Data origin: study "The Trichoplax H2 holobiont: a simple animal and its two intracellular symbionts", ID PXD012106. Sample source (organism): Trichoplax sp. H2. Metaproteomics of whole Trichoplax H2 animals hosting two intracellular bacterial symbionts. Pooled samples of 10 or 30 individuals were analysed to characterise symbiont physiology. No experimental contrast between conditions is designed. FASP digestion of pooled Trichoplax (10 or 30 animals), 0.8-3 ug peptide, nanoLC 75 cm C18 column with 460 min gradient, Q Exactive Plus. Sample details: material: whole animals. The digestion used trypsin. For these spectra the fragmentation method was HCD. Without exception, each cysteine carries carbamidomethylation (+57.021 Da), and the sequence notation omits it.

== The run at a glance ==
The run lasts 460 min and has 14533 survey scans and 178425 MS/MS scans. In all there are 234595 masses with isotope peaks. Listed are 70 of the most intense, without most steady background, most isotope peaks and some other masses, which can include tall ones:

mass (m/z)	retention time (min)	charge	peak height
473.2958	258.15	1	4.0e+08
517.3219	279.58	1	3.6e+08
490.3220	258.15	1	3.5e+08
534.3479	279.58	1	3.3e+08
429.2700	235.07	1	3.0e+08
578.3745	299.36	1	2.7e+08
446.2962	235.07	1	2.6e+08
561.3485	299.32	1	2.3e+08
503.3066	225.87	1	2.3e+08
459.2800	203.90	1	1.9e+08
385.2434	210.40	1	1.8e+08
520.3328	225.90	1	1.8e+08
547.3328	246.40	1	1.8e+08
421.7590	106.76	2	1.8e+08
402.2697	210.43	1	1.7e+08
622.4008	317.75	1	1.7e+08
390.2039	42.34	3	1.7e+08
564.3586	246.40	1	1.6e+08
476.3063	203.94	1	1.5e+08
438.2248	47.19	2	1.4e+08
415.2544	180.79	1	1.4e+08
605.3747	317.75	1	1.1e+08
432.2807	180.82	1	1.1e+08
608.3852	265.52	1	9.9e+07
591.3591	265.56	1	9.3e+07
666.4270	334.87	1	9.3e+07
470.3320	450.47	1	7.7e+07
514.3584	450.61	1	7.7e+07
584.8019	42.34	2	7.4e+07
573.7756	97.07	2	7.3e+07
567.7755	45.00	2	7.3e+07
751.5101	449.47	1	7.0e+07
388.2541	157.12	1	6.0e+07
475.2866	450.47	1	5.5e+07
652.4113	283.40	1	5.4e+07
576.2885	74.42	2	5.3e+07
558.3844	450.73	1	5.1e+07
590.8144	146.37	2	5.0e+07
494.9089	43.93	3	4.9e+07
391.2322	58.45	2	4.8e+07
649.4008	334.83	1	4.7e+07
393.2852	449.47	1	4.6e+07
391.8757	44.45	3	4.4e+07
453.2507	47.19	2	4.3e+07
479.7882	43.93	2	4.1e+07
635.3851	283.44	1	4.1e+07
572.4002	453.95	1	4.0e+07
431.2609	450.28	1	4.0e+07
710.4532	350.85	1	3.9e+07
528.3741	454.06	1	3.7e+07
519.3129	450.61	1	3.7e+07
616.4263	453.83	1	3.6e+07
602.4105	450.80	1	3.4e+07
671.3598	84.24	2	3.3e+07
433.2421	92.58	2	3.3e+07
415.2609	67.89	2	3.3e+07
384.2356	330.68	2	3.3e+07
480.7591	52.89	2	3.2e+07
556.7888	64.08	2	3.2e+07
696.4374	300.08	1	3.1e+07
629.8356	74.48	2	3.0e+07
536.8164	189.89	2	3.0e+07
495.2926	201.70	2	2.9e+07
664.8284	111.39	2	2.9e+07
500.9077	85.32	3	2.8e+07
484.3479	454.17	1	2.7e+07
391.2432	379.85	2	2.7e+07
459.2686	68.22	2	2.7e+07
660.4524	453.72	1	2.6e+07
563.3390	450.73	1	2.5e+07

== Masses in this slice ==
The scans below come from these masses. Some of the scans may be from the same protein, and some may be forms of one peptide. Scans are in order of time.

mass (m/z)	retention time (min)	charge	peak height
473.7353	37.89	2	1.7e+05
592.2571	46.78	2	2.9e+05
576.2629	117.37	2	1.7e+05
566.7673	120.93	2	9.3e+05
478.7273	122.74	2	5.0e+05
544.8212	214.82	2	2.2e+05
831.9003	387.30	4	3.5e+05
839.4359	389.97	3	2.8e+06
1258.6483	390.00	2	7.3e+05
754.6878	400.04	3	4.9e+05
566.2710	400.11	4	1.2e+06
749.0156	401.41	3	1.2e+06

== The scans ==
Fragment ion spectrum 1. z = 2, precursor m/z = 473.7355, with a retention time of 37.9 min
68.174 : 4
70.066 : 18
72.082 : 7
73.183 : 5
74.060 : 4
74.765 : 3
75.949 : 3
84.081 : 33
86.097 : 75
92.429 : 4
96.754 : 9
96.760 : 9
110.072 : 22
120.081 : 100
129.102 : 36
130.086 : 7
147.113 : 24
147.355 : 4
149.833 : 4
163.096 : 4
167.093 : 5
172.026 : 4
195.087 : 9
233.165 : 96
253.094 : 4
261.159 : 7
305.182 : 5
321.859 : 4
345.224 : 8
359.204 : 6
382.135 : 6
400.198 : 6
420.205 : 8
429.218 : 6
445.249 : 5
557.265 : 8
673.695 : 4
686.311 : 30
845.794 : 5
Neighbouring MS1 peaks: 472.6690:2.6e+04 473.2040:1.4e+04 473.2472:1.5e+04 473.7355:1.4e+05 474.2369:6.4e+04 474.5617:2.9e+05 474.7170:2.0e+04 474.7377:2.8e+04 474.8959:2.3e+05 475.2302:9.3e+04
Candidate: FIEHDASK 99%
From: Calpain-3 (TRIADDRAFT_63582, B3RJS5, Trichoplax adhaerens)
Peak assignments:
68.174 : 4 = unknown
70.066 : 18 = unknown
72.082 : 7 = unknown
73.183 : 5 = unknown
74.060 : 4 = unknown
74.765 : 3 = unknown
75.949 : 3 = unknown
84.081 : 33 = immonium K-NH3
86.097 : 75 = immonium L/I
92.429 : 4 = unknown
96.754 : 9 = unknown
96.760 : 9 = unknown
110.072 : 22 = immonium H
120.081 : 100 = immonium F
129.102 : 36 = y1-H2O+
130.086 : 7 = y1-NH3+
147.113 : 24 = y1+
147.355 : 4 = unknown
149.833 : 4 = unknown
163.096 : 4 = unknown
167.093 : 5 = unknown
172.026 : 4 = unknown
195.087 : 9 = unknown
233.165 : 96 = a2+
253.094 : 4 = int. HD
261.159 : 7 = b2+
305.182 : 5 = y3+
321.859 : 4 = unknown
345.224 : 8 = unknown
359.204 : 6 = unknown
382.135 : 6 = int. EHD
400.198 : 6 = y7++
420.205 : 8 = y4+
429.218 : 6 = unknown
445.249 : 5 = unknown
557.265 : 8 = y5+
673.695 : 4 = unknown
686.311 : 30 = y6+
845.794 : 5 = unknown

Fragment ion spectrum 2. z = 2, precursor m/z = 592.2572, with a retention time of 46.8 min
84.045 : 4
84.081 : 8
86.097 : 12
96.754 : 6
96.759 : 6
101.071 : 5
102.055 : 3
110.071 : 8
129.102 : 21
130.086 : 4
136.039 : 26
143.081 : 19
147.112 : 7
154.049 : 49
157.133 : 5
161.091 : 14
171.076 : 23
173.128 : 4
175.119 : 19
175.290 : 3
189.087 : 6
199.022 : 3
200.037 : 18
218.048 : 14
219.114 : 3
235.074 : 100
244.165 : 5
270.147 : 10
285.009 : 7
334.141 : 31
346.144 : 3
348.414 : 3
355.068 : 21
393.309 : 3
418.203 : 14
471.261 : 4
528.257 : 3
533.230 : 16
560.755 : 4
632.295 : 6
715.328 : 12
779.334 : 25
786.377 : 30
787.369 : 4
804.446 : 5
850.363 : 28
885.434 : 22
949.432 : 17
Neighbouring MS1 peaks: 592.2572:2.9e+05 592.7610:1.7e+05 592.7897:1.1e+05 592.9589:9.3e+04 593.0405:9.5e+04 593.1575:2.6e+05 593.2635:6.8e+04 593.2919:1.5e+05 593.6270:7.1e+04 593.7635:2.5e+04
Candidate: SM[Oxidation]VAM[Oxidation]VDQDR 99%
From: Calpain-3 (TRIADDRAFT_63582, B3RJS5, Trichoplax adhaerens)
Peak assignments:
84.045 : 4 = immonium Q-NH3
84.081 : 8 = unknown
86.097 : 12 = unknown
96.754 : 6 = unknown
96.759 : 6 = unknown
101.071 : 5 = immonium Q
102.055 : 3 = unknown
110.071 : 8 = unknown
129.102 : 21 = unknown
130.086 : 4 = unknown
136.039 : 26 = unknown
143.081 : 19 = unknown
147.112 : 7 = unknown
154.049 : 49 = unknown
157.133 : 5 = unknown
161.091 : 14 = unknown
171.076 : 23 = b2-CH4SO+
173.128 : 4 = unknown
175.119 : 19 = y1+
175.290 : 3 = unknown
189.087 : 6 = unknown
199.022 : 3 = unknown
200.037 : 18 = unknown
218.048 : 14 = unknown
219.114 : 3 = unknown
235.074 : 100 = b2+
244.165 : 5 = unknown
270.147 : 10 = unknown
285.009 : 7 = unknown
334.141 : 31 = b3+
346.144 : 3 = unknown
348.414 : 3 = unknown
355.068 : 21 = unknown
393.309 : 3 = unknown
418.203 : 14 = y3+
471.261 : 4 = unknown
528.257 : 3 = unknown
533.230 : 16 = y4+
560.755 : 4 = unknown
632.295 : 6 = y5+
715.328 : 12 = y6-CH4SO+
779.334 : 25 = y6+
786.377 : 30 = unknown
787.369 : 4 = unknown
804.446 : 5 = unknown
850.363 : 28 = y7+
885.434 : 22 = y8-CH4SO+
949.432 : 17 = y8+

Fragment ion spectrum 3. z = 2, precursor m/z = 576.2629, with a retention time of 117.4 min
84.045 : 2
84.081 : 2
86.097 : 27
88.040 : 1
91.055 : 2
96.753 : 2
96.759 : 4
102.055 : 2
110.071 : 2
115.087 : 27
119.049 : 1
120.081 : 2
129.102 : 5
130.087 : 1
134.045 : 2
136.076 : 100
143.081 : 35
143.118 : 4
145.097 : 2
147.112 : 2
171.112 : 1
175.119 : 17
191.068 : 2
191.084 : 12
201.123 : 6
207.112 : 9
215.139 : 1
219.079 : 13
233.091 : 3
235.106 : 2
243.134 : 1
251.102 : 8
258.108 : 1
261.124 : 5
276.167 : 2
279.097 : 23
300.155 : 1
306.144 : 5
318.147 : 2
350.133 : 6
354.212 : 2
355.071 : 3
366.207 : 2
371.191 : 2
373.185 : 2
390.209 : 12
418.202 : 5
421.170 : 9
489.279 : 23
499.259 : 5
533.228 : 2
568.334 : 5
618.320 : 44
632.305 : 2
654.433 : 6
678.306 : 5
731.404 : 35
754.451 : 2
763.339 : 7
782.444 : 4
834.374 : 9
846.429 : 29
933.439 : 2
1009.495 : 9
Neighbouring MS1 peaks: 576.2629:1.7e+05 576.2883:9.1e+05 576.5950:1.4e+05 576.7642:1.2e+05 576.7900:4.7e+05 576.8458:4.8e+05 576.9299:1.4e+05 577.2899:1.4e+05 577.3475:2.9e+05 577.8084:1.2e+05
Compared with scan 2, the neutral mass is about 31.99 Da lighter. Shared peaks include scan 2's y1+, y3+, y4+ and y5+.
Candidate: SMVAMVDQDR 90%
From: Calpain-3 (TRIADDRAFT_63582, B3RJS5, Trichoplax adhaerens)
Peak assignments:
84.045 : 2 = immonium Q-NH3
84.081 : 2 = unknown
86.097 : 27 = unknown
88.040 : 1 = immonium D
91.055 : 2 = unknown
96.753 : 2 = unknown
96.759 : 4 = unknown
102.055 : 2 = unknown
110.071 : 2 = unknown
115.087 : 27 = unknown
119.049 : 1 = unknown
120.081 : 2 = unknown
129.102 : 5 = unknown
130.087 : 1 = unknown
134.045 : 2 = unknown
136.076 : 100 = unknown
143.081 : 35 = unknown
143.118 : 4 = unknown
145.097 : 2 = unknown
147.112 : 2 = unknown
171.112 : 1 = unknown
175.119 : 17 = y1+
191.068 : 2 = unknown
191.084 : 12 = a2+
201.123 : 6 = unknown
207.112 : 9 = unknown
215.139 : 1 = unknown
219.079 : 13 = b2+
233.091 : 3 = unknown
235.106 : 2 = unknown
243.134 : 1 = unknown
251.102 : 8 = unknown
258.108 : 1 = unknown
261.124 : 5 = unknown
276.167 : 2 = unknown
279.097 : 23 = unknown
300.155 : 1 = unknown
306.144 : 5 = unknown
318.147 : 2 = b3+
350.133 : 6 = unknown
354.212 : 2 = unknown
355.071 : 3 = unknown
366.207 : 2 = unknown
371.191 : 2 = unknown
373.185 : 2 = unknown
390.209 : 12 = unknown
418.202 : 5 = y3+
421.170 : 9 = unknown
489.279 : 23 = unknown
499.259 : 5 = unknown
533.228 : 2 = y4+
568.334 : 5 = unknown
618.320 : 44 = unknown
632.305 : 2 = y5+
654.433 : 6 = unknown
678.306 : 5 = unknown
731.404 : 35 = unknown
754.451 : 2 = unknown
763.339 : 7 = y6+
782.444 : 4 = unknown
834.374 : 9 = y7+
846.429 : 29 = unknown
933.439 : 2 = y8+
1009.495 : 9 = unknown
Probably co-isolated: AAYDIEVNTR, 2+, precursor 576.29. Ions: b2+ 143.08, y2+ 276.17, b3+ 306.14, y3+ 390.21, b4+ 421.17, y4+ 489.28, y5+ 618.32, y6+ 731.40, y7+ 846.43, y8+ 1009.50

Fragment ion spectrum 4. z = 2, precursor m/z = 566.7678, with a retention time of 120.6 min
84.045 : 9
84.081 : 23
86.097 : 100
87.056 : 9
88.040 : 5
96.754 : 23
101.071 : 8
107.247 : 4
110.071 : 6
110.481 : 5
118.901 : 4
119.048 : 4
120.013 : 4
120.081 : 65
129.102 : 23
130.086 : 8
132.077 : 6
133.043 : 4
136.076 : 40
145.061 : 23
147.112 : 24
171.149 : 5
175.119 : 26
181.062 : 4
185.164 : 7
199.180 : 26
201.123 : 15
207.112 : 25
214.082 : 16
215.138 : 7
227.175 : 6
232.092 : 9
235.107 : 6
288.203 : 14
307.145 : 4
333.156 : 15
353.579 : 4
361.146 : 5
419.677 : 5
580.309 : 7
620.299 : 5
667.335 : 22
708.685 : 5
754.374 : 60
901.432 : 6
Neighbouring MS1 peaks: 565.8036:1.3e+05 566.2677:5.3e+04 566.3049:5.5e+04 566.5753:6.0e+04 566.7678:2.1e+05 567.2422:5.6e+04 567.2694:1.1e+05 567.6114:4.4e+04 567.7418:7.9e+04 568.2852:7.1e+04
Candidate: SGSFSSYELR 99%
From: Calpain-3 (TRIADDRAFT_63582, B3RJS5, Trichoplax adhaerens)
Peak assignments:
84.045 : 9 = immonium E-H2O
84.081 : 23 = unknown
86.097 : 100 = immonium L/I
87.056 : 9 = unknown
88.040 : 5 = unknown
96.754 : 23 = unknown
101.071 : 8 = unknown
107.247 : 4 = unknown
110.071 : 6 = unknown
110.481 : 5 = unknown
118.901 : 4 = unknown
119.048 : 4 = unknown
120.013 : 4 = unknown
120.081 : 65 = immonium F
129.102 : 23 = unknown
130.086 : 8 = unknown
132.077 : 6 = unknown
133.043 : 4 = unknown
136.076 : 40 = immonium Y
145.061 : 23 = b2+
147.112 : 24 = unknown
171.149 : 5 = unknown
175.119 : 26 = y1+
181.062 : 4 = unknown
185.164 : 7 = unknown
199.180 : 26 = unknown
201.123 : 15 = unknown
207.112 : 25 = int. SF-CO
214.082 : 16 = b3-H2O+
215.138 : 7 = unknown
227.175 : 6 = unknown
232.092 : 9 = b3+
235.107 : 6 = int. SF
288.203 : 14 = y2+
307.145 : 4 = unknown
333.156 : 15 = unknown
353.579 : 4 = unknown
361.146 : 5 = b4-H2O+
419.677 : 5 = unknown
580.309 : 7 = y4+
620.299 : 5 = unknown
667.335 : 22 = y5+
708.685 : 5 = unknown
754.374 : 60 = y6+
901.432 : 6 = y7+

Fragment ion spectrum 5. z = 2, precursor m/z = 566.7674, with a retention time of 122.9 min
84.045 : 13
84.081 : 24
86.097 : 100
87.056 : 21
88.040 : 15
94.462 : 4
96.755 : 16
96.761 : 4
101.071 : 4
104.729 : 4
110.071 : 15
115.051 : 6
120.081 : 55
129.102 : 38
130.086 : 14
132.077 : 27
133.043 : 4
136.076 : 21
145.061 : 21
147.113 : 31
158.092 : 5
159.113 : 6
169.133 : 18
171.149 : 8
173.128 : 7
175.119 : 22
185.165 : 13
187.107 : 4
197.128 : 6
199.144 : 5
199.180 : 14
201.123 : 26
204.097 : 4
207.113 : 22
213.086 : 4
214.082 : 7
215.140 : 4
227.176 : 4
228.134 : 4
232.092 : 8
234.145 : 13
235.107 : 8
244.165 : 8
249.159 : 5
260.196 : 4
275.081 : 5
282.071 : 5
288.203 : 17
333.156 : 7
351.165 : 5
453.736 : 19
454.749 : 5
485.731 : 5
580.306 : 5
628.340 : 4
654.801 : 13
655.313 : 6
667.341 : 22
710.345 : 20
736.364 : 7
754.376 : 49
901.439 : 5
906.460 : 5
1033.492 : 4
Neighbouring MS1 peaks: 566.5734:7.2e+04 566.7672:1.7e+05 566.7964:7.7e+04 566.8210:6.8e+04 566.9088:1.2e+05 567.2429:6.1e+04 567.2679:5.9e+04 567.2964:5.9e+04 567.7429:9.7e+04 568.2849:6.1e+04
The same precursor as scan 4, but 2 min later. Recurring here: that scan's b2+, b3+, y1+, y2+, y4+, y5+, y6+ and y7+.
Candidate: SGSFSSYELR 99%
From: Calpain-3 (TRIADDRAFT_63582, B3RJS5, Trichoplax adhaerens)
Peak assignments:
84.045 : 13 = immonium E-H2O
84.081 : 24 = unknown
86.097 : 100 = immonium L/I
87.056 : 21 = unknown
88.040 : 15 = unknown
94.462 : 4 = unknown
96.755 : 16 = unknown
96.761 : 4 = unknown
101.071 : 4 = unknown
104.729 : 4 = unknown
110.071 : 15 = unknown
115.051 : 6 = unknown
120.081 : 55 = immonium F
129.102 : 38 = unknown
130.086 : 14 = unknown
132.077 : 27 = unknown
133.043 : 4 = unknown
136.076 : 21 = immonium Y
145.061 : 21 = b2+
147.113 : 31 = unknown
158.092 : 5 = y1-NH3+
159.113 : 6 = unknown
169.133 : 18 = unknown
171.149 : 8 = unknown
173.128 : 7 = unknown
175.119 : 22 = y1+
185.165 : 13 = unknown
187.107 : 4 = unknown
197.128 : 6 = unknown
199.144 : 5 = unknown
199.180 : 14 = unknown
201.123 : 26 = unknown
204.097 : 4 = a3+
207.113 : 22 = int. SF-CO
213.086 : 4 = unknown
214.082 : 7 = b3-H2O+
215.140 : 4 = unknown
227.176 : 4 = unknown
228.134 : 4 = unknown
232.092 : 8 = b3+
234.145 : 13 = unknown
235.107 : 8 = int. SF
244.165 : 8 = unknown
249.159 : 5 = unknown
260.196 : 4 = unknown
275.081 : 5 = unknown
282.071 : 5 = unknown
288.203 : 17 = y2+
333.156 : 7 = unknown
351.165 : 5 = unknown
453.736 : 19 = unknown
454.749 : 5 = unknown
485.731 : 5 = y8-H2O++
580.306 : 5 = y4+
628.340 : 4 = unknown
654.801 : 13 = unknown
655.313 : 6 = unknown
667.341 : 22 = y5+
710.345 : 20 = unknown
736.364 : 7 = y6-H2O+
754.376 : 49 = y6+
901.439 : 5 = y7+
906.460 : 5 = unknown
1033.492 : 4 = unknown

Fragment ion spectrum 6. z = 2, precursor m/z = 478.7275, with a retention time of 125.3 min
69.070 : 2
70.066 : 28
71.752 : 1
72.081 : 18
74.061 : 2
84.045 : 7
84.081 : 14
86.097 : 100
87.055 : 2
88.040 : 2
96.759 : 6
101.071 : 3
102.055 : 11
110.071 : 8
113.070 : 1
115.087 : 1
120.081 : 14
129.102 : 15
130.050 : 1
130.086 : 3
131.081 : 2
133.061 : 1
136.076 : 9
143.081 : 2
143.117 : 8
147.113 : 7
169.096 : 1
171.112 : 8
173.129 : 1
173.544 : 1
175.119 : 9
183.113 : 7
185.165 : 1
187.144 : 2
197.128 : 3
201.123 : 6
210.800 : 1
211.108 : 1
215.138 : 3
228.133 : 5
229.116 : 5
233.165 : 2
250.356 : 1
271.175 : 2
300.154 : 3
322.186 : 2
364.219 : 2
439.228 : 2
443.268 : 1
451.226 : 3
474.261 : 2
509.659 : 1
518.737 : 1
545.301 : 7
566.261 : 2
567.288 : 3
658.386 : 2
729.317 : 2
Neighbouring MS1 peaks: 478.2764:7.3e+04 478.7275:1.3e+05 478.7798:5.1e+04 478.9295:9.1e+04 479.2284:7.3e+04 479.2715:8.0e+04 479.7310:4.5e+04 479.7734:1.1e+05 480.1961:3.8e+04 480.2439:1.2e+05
Candidate: LNYDEFR 98%
From: Calpain-3 (TRIADDRAFT_63582, B3RJS5, Trichoplax adhaerens)
Peak assignments:
69.070 : 2 = unknown
70.066 : 28 = unknown
71.752 : 1 = unknown
72.081 : 18 = unknown
74.061 : 2 = unknown
84.045 : 7 = immonium E-H2O
84.081 : 14 = unknown
86.097 : 100 = immonium L/I
87.055 : 2 = immonium N
88.040 : 2 = immonium D
96.759 : 6 = unknown
101.071 : 3 = unknown
102.055 : 11 = immonium E
110.071 : 8 = unknown
113.070 : 1 = unknown
115.087 : 1 = unknown
120.081 : 14 = immonium F
129.102 : 15 = unknown
130.050 : 1 = unknown
130.086 : 3 = unknown
131.081 : 2 = unknown
133.061 : 1 = unknown
136.076 : 9 = immonium Y
143.081 : 2 = unknown
143.117 : 8 = unknown
147.113 : 7 = unknown
169.096 : 1 = unknown
171.112 : 8 = unknown
173.129 : 1 = unknown
173.544 : 1 = unknown
175.119 : 9 = y1+
183.113 : 7 = unknown
185.165 : 1 = unknown
187.144 : 2 = unknown
197.128 : 3 = unknown
201.123 : 6 = unknown
210.800 : 1 = unknown
211.108 : 1 = b2-NH3+
215.138 : 3 = unknown
228.133 : 5 = b2+
229.116 : 5 = unknown
233.165 : 2 = unknown
250.356 : 1 = unknown
271.175 : 2 = unknown
300.154 : 3 = unknown
322.186 : 2 = y2+
364.219 : 2 = unknown
439.228 : 2 = unknown
443.268 : 1 = unknown
451.226 : 3 = y3+
474.261 : 2 = unknown
509.659 : 1 = unknown
518.737 : 1 = unknown
545.301 : 7 = unknown
566.261 : 2 = y4+
567.288 : 3 = unknown
658.386 : 2 = unknown
729.317 : 2 = y5+

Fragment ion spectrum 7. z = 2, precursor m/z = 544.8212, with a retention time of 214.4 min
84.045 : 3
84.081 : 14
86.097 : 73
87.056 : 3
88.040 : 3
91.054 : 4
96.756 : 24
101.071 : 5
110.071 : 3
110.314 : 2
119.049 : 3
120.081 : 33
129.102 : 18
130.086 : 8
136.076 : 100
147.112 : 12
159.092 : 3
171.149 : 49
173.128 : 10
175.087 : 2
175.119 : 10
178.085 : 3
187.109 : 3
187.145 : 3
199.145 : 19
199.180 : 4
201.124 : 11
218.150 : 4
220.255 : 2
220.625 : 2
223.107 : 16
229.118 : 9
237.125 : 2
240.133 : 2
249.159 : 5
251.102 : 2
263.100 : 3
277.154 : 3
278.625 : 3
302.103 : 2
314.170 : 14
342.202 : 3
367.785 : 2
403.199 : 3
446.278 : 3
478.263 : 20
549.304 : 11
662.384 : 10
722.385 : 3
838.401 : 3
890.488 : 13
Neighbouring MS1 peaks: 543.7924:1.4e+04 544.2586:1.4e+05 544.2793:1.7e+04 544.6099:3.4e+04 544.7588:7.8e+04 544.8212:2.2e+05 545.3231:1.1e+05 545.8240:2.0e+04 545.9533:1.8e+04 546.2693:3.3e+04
Candidate: no peptide assigned

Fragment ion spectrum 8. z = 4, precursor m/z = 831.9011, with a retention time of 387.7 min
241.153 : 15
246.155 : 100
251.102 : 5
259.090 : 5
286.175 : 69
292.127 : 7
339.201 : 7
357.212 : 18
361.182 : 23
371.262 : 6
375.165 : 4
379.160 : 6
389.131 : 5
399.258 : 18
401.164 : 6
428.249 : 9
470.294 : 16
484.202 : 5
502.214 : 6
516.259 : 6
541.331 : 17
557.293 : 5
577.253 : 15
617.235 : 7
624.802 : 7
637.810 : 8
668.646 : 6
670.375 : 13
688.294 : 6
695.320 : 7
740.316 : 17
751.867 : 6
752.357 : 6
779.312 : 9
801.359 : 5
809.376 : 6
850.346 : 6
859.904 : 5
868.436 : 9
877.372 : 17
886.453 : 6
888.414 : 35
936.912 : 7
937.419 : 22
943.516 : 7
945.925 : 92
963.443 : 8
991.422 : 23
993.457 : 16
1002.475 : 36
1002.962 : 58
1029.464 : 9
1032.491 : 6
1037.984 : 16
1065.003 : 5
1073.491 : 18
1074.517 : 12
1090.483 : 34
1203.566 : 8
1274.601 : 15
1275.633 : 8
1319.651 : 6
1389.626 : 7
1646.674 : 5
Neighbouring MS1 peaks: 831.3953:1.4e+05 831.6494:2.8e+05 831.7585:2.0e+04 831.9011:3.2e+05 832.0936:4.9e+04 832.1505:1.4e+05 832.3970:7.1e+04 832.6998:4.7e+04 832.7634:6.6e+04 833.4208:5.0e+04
Candidate: unknown

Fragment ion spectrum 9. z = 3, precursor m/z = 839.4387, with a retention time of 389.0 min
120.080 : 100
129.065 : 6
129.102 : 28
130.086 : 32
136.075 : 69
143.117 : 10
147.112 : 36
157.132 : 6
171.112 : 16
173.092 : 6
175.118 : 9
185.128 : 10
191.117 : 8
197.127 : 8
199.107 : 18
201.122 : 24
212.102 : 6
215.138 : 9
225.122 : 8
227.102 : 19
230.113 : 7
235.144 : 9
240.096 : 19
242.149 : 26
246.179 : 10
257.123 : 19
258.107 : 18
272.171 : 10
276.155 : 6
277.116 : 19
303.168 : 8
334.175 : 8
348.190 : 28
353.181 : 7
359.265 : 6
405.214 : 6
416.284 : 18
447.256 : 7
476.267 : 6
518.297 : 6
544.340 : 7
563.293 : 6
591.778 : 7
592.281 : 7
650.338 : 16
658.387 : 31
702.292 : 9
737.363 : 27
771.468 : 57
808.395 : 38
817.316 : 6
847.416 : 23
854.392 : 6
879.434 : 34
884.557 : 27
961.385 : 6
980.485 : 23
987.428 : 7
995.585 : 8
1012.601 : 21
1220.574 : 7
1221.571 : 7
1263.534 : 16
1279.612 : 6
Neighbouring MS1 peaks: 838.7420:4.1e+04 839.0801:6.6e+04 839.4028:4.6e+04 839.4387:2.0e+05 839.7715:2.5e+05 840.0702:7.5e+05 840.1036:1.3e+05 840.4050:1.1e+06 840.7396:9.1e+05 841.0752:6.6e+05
Candidate: VAGTDEEVDAFELQQILNQGLVK 90%
From: Calpain-3 (TRIADDRAFT_63582, B3RJS5, Trichoplax adhaerens)
Peak assignments:
120.080 : 100 = immonium F
129.065 : 6 = unknown
129.102 : 28 = y1-H2O+
130.086 : 32 = y1-NH3+
136.075 : 69 = unknown
143.117 : 10 = a2+
147.112 : 36 = y1+
157.132 : 6 = unknown
171.112 : 16 = b2+
173.092 : 6 = unknown
175.118 : 9 = unknown
185.128 : 10 = unknown
191.117 : 8 = unknown
197.127 : 8 = unknown
199.107 : 18 = unknown
201.122 : 24 = unknown
212.102 : 6 = int. AGT-H2O
215.138 : 9 = unknown
225.122 : 8 = unknown
227.102 : 19 = unknown
230.113 : 7 = int. AGT
235.144 : 9 = unknown
240.096 : 19 = unknown
242.149 : 26 = unknown
246.179 : 10 = y2+
257.123 : 19 = unknown
258.107 : 18 = unknown
272.171 : 10 = unknown
276.155 : 6 = unknown
277.116 : 19 = unknown
303.168 : 8 = unknown
334.175 : 8 = unknown
348.190 : 28 = unknown
353.181 : 7 = unknown
359.265 : 6 = y3+
405.214 : 6 = unknown
416.284 : 18 = y4+
447.256 : 7 = unknown
476.267 : 6 = unknown
518.297 : 6 = unknown
544.340 : 7 = y5+
563.293 : 6 = unknown
591.778 : 7 = unknown
592.281 : 7 = unknown
650.338 : 16 = unknown
658.387 : 31 = y6+
702.292 : 9 = b7+
737.363 : 27 = unknown
771.468 : 57 = y7+
808.395 : 38 = unknown
817.316 : 6 = unknown
847.416 : 23 = unknown
854.392 : 6 = unknown
879.434 : 34 = unknown
884.557 : 27 = y8+
961.385 : 6 = unknown
980.485 : 23 = unknown
987.428 : 7 = b10+
995.585 : 8 = y9-NH3+
1012.601 : 21 = y9+
1220.574 : 7 = unknown
1221.571 : 7 = unknown
1263.534 : 16 = b12+
1279.612 : 6 = unknown

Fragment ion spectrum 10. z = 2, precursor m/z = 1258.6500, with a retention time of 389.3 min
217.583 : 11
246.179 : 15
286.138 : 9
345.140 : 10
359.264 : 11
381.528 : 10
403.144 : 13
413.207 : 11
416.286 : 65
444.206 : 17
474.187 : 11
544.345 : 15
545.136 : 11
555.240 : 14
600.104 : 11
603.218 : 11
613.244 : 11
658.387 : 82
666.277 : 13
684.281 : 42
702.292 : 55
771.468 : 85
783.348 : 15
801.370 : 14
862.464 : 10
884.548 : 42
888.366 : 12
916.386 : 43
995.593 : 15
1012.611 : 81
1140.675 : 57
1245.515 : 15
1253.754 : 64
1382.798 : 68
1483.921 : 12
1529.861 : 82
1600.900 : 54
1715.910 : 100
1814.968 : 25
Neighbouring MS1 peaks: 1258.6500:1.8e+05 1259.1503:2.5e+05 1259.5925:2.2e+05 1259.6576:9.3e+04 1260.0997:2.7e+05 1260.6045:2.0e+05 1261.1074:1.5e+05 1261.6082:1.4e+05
Same neutral mass as scan 9, at another charge and at about the same time. Shared peaks include scan 9's y2+, y3+, y4+, y5+, y6+, y7+, y8+ and y9+.
Candidate: VAGTDEEVDAFELQQILNQGLVK 99%
From: Calpain-3 (TRIADDRAFT_63582, B3RJS5, Trichoplax adhaerens)
Peak assignments:
217.583 : 11 = unknown
246.179 : 15 = y2+
286.138 : 9 = int. VDA
345.140 : 10 = int. AGTD
359.264 : 11 = y3+
381.528 : 10 = unknown
403.144 : 13 = int. GTDE
413.207 : 11 = unknown
416.286 : 65 = y4+
444.206 : 17 = b5+
474.187 : 11 = unknown
544.345 : 15 = y5+
545.136 : 11 = unknown
555.240 : 14 = b6-H2O+
600.104 : 11 = unknown
603.218 : 11 = unknown
613.244 : 11 = unknown
658.387 : 82 = y6+
666.277 : 13 = unknown
684.281 : 42 = b7-H2O+
702.292 : 55 = b7+
771.468 : 85 = y7+
783.348 : 15 = b8-H2O+
801.370 : 14 = unknown
862.464 : 10 = unknown
884.548 : 42 = y8+
888.366 : 12 = unknown
916.386 : 43 = b9+
995.593 : 15 = y9-NH3+
1012.611 : 81 = y9+
1140.675 : 57 = y10+
1245.515 : 15 = b12-H2O+
1253.754 : 64 = y11+
1382.798 : 68 = y12+
1483.921 : 12 = unknown
1529.861 : 82 = y13+
1600.900 : 54 = y14+
1715.910 : 100 = y15+
1814.968 : 25 = unknown

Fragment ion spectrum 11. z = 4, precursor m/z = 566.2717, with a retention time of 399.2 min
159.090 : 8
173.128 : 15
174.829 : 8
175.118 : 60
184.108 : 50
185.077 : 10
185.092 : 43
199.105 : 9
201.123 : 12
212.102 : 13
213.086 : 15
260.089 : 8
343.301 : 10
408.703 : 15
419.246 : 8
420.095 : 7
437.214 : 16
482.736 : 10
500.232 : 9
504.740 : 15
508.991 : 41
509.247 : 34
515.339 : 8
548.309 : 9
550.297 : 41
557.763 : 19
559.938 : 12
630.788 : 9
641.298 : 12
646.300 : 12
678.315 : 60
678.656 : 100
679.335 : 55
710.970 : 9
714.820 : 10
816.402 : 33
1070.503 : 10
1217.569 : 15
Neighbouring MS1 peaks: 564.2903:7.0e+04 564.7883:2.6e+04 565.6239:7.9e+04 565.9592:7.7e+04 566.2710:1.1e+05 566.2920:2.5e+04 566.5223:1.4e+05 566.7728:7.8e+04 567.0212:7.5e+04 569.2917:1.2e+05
Candidate: QTPEEMRLENAFHEIFDR 90%
From: Calpain-3 (TRIADDRAFT_63582, B3RJS5, Trichoplax adhaerens)
Peak assignments:
159.090 : 8 = unknown
173.128 : 15 = unknown
174.829 : 8 = unknown
175.118 : 60 = y1+
184.108 : 50 = unknown
185.077 : 10 = unknown
185.092 : 43 = unknown
199.105 : 9 = int. TP
201.123 : 12 = unknown
212.102 : 13 = b2-H2O+
213.086 : 15 = b2-NH3+
260.089 : 8 = unknown
343.301 : 10 = unknown
408.703 : 15 = y6++
419.246 : 8 = unknown
420.095 : 7 = unknown
437.214 : 16 = y3+
482.736 : 10 = unknown
500.232 : 9 = unknown
504.740 : 15 = unknown
508.991 : 41 = y16++++
509.247 : 34 = y8-NH3++
515.339 : 8 = unknown
548.309 : 9 = unknown
550.297 : 41 = y4+
557.763 : 19 = b9++
559.938 : 12 = y13+++
630.788 : 9 = y10-NH3++
641.298 : 12 = b11-H2O++
646.300 : 12 = unknown
678.315 : 60 = y16+++
678.656 : 100 = unknown
679.335 : 55 = y5+
710.970 : 9 = unknown
714.820 : 10 = unknown
816.402 : 33 = y6+
1070.503 : 10 = unknown
1217.569 : 15 = unknown

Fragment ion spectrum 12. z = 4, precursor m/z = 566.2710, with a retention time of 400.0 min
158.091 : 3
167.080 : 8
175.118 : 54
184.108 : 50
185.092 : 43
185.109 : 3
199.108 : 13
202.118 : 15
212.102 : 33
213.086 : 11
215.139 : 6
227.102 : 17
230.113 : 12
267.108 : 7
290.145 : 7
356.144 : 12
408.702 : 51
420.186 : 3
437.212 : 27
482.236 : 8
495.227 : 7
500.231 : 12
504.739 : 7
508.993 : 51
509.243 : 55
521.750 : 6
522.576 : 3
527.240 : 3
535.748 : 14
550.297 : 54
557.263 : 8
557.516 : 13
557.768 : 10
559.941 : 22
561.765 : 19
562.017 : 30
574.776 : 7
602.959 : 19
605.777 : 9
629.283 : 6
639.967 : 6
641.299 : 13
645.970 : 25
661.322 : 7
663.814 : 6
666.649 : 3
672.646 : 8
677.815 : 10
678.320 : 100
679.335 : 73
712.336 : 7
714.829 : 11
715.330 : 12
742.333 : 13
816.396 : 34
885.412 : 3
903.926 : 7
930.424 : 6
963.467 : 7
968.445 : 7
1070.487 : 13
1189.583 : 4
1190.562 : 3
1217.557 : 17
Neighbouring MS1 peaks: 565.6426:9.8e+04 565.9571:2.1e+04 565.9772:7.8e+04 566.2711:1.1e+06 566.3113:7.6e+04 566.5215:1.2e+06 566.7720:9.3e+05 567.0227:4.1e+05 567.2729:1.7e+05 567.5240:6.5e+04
Same precursor as scan 11. Shared peaks include scan 11's y3+, y4+, y5+, y6+, y6++, y13+++, y16+++ and y16++++.
Candidate: QTPEEMRLENAFHEIFDR 99%
From: Calpain-3 (TRIADDRAFT_63582, B3RJS5, Trichoplax adhaerens)
Peak assignments:
158.091 : 3 = y1-NH3+
167.080 : 8 = unknown
175.118 : 54 = y1+
184.108 : 50 = unknown
185.092 : 43 = unknown
185.109 : 3 = unknown
199.108 : 13 = int. TP
202.118 : 15 = a2+
212.102 : 33 = b2-H2O+
213.086 : 11 = b2-NH3+
215.139 : 6 = unknown
227.102 : 17 = int. PE
230.113 : 12 = b2+
267.108 : 7 = int. HE
290.145 : 7 = y2+
356.144 : 12 = int. PEE
408.702 : 51 = y6++
420.186 : 3 = y3-NH3+
437.212 : 27 = y3+
482.236 : 8 = y7++
495.227 : 7 = unknown
500.231 : 12 = unknown
504.739 : 7 = unknown
508.993 : 51 = y16++++
509.243 : 55 = y8-NH3++
521.750 : 6 = unknown
522.576 : 3 = unknown
527.240 : 3 = unknown
535.748 : 14 = unknown
550.297 : 54 = y4+
557.263 : 8 = unknown
557.516 : 13 = unknown
557.768 : 10 = unknown
559.941 : 22 = y13+++
561.765 : 19 = parent-H2O++++
562.017 : 30 = parent-NH3++++
574.776 : 7 = y9++
602.959 : 19 = y14+++
605.777 : 9 = b10-H2O++
629.283 : 6 = unknown
639.967 : 6 = unknown
641.299 : 13 = b11-H2O++
645.970 : 25 = y15+++
661.322 : 7 = y5-H2O+
663.814 : 6 = unknown
666.649 : 3 = unknown
672.646 : 8 = unknown
677.815 : 10 = unknown
678.320 : 100 = y16+++
679.335 : 73 = y5+
712.336 : 7 = unknown
714.829 : 11 = b12-H2O++
715.330 : 12 = b12-H2O++ isotope
742.333 : 13 = unknown
816.396 : 34 = y6+
885.412 : 3 = unknown
903.926 : 7 = y14++
930.424 : 6 = unknown
963.467 : 7 = y7+
968.445 : 7 = y15++
1070.487 : 13 = unknown
1189.583 : 4 = unknown
1190.562 : 3 = unknown
1217.557 : 17 = unknown

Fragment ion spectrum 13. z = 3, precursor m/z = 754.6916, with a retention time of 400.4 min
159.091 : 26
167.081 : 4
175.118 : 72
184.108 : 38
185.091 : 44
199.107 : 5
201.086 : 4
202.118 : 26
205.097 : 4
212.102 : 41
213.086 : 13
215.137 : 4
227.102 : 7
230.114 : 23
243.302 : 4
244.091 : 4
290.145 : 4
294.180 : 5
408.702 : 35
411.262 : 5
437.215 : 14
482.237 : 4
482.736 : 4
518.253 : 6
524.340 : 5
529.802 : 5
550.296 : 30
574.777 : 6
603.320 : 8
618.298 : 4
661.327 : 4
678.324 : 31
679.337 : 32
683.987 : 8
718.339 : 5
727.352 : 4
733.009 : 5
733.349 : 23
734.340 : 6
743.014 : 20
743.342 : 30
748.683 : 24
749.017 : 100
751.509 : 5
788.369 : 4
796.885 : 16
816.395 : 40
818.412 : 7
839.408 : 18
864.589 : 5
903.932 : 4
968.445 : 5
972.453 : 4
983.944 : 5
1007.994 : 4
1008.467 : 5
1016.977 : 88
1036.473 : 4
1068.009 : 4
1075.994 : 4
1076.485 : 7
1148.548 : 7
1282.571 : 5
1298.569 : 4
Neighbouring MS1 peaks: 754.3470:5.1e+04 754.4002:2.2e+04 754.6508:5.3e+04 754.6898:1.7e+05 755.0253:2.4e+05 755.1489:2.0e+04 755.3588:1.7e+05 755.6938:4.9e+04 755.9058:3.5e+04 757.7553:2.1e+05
The same neutral mass as scan 12, in a different charge state and at about the same time. The peaks in common include that scan's y5+, y6+, y6++, y7++, y9++, y14++, y15++ and y16+++.
Candidate: QTPEEMRLENAFHEIFDR 99%
From: Calpain-3 (TRIADDRAFT_63582, B3RJS5, Trichoplax adhaerens)
Peak assignments:
159.091 : 26 = unknown
167.081 : 4 = unknown
175.118 : 72 = y1+
184.108 : 38 = unknown
185.091 : 44 = unknown
199.107 : 5 = int. TP
201.086 : 4 = unknown
202.118 : 26 = a2+
205.097 : 4 = unknown
212.102 : 41 = b2-H2O+
213.086 : 13 = b2-NH3+
215.137 : 4 = unknown
227.102 : 7 = int. PE
230.114 : 23 = b2+
243.302 : 4 = unknown
244.091 : 4 = int. EN
290.145 : 4 = y2+
294.180 : 5 = unknown
408.702 : 35 = y6++
411.262 : 5 = unknown
437.215 : 14 = y3+
482.237 : 4 = y7++
482.736 : 4 = y7++ isotope
518.253 : 6 = unknown
524.340 : 5 = unknown
529.802 : 5 = unknown
550.296 : 30 = y4+
574.777 : 6 = y9++
603.320 : 8 = unknown
618.298 : 4 = unknown
661.327 : 4 = y5-H2O+
678.324 : 31 = y16+++
679.337 : 32 = y5+
683.987 : 8 = unknown
718.339 : 5 = unknown
727.352 : 4 = unknown
733.009 : 5 = unknown
733.349 : 23 = unknown
734.340 : 6 = unknown
743.014 : 20 = unknown
743.342 : 30 = unknown
748.683 : 24 = parent-H2O+++
749.017 : 100 = parent-NH3+++
751.509 : 5 = unknown
788.369 : 4 = unknown
796.885 : 16 = unknown
816.395 : 40 = y6+
818.412 : 7 = unknown
839.408 : 18 = y13++
864.589 : 5 = unknown
903.932 : 4 = y14++
968.445 : 5 = y15++
972.453 : 4 = unknown
983.944 : 5 = unknown
1007.994 : 4 = unknown
1008.467 : 5 = y16-NH3++
1016.977 : 88 = y16++
1036.473 : 4 = unknown
1068.009 : 4 = unknown
1075.994 : 4 = unknown
1076.485 : 7 = unknown
1148.548 : 7 = y9+
1282.571 : 5 = b11-NH3+
1298.569 : 4 = unknown

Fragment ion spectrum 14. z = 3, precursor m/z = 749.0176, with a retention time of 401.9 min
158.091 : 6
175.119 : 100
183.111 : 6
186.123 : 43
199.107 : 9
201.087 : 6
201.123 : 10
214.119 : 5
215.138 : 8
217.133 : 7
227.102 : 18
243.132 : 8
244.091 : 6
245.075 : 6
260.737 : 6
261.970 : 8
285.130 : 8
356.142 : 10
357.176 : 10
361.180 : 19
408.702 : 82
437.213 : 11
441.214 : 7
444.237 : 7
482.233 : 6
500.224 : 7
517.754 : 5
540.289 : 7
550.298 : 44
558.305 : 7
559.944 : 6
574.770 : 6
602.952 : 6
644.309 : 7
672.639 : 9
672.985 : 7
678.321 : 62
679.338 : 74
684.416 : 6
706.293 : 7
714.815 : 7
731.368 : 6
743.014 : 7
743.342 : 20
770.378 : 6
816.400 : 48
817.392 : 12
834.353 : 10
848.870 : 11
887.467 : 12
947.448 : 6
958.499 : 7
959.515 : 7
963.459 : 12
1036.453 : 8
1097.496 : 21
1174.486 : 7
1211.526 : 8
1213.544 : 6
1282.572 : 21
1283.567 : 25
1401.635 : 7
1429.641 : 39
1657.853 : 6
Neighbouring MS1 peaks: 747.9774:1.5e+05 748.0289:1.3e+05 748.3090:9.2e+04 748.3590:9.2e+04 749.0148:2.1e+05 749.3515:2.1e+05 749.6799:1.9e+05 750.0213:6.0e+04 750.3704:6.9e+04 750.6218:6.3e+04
Relative to scan 13, this peptide measures about 17.02 Da lighter. Recurring here: scan 13's y3+, y4+, y5+, y6+, y6++, y7++, y9++ and y16+++.
Candidate: [Gln->pyro-Glu]-QTPEEMRLENAFHEIFDR 90%
From: Calpain-3 (TRIADDRAFT_63582, B3RJS5, Trichoplax adhaerens)
Peak assignments:
158.091 : 6 = y1-NH3+
175.119 : 100 = y1+
183.111 : 6 = unknown
186.123 : 43 = unknown
199.107 : 9 = int. TP
201.087 : 6 = unknown
201.123 : 10 = unknown
214.119 : 5 = unknown
215.138 : 8 = int. LE-CO
217.133 : 7 = unknown
227.102 : 18 = int. PE
243.132 : 8 = int. LE
244.091 : 6 = int. EN
245.075 : 6 = unknown
260.737 : 6 = unknown
261.970 : 8 = unknown
285.130 : 8 = unknown
356.142 : 10 = int. PEE
357.176 : 10 = int. LEN
361.180 : 19 = unknown
408.702 : 82 = y6++
437.213 : 11 = y3+
441.214 : 7 = unknown
444.237 : 7 = unknown
482.233 : 6 = y7++
500.224 : 7 = unknown
517.754 : 5 = y8++
540.289 : 7 = unknown
550.298 : 44 = y4+
558.305 : 7 = unknown
559.944 : 6 = unknown
574.770 : 6 = y9++
602.952 : 6 = unknown
644.309 : 7 = unknown
672.639 : 9 = unknown
672.985 : 7 = unknown
678.321 : 62 = y16+++
679.338 : 74 = y5+
684.416 : 6 = unknown
706.293 : 7 = unknown
714.815 : 7 = unknown
731.368 : 6 = unknown
743.014 : 7 = parent-H2O+++
743.342 : 20 = parent-NH3+++
770.378 : 6 = unknown
816.400 : 48 = y6+
817.392 : 12 = unknown
834.353 : 10 = unknown
848.870 : 11 = unknown
887.467 : 12 = unknown
947.448 : 6 = unknown
958.499 : 7 = unknown
959.515 : 7 = unknown
963.459 : 12 = y7+
1036.453 : 8 = unknown
1097.496 : 21 = b9+
1174.486 : 7 = unknown
1211.526 : 8 = b10+
1213.544 : 6 = unknown
1282.572 : 21 = b11+
1283.567 : 25 = b11+ isotope
1401.635 : 7 = a12+
1429.641 : 39 = b12+
1657.853 : 6 = unknown

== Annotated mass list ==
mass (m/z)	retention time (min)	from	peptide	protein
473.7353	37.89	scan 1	FIEHDASK	Calpain-3 (B3RJS5)
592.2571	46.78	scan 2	SM[Oxidation]VAM[Oxidation]VDQDR	Calpain-3 (B3RJS5)
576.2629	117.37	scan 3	SMVAMVDQDR	Calpain-3 (B3RJS5)
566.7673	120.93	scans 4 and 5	SGSFSSYELR	Calpain-3 (B3RJS5)
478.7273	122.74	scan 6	LNYDEFR	Calpain-3 (B3RJS5)
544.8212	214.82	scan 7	unassigned	-
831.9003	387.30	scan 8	unassigned	-
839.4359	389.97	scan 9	VAGTDEEVDAFELQQILNQGLVK	Calpain-3 (B3RJS5)
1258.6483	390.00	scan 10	VAGTDEEVDAFELQQILNQGLVK	Calpain-3 (B3RJS5)
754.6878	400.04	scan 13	QTPEEMRLENAFHEIFDR	Calpain-3 (B3RJS5)
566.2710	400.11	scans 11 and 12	QTPEEMRLENAFHEIFDR	Calpain-3 (B3RJS5)
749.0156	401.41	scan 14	[Gln->pyro-Glu]-QTPEEMRLENAFHEIFDR	Calpain-3 (B3RJS5)

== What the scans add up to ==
- Scans 1, 2, 3, 4, 5, 6, 9, 10, 11, 12, 13 and 14: 6 peptides of Calpain-3 (TRIADDRAFT_63582, B3RJS5, Trichoplax adhaerens). These scans cover residues 505-545, 561-570, 574-580, 601-610 and 658-665 of its 692 residues.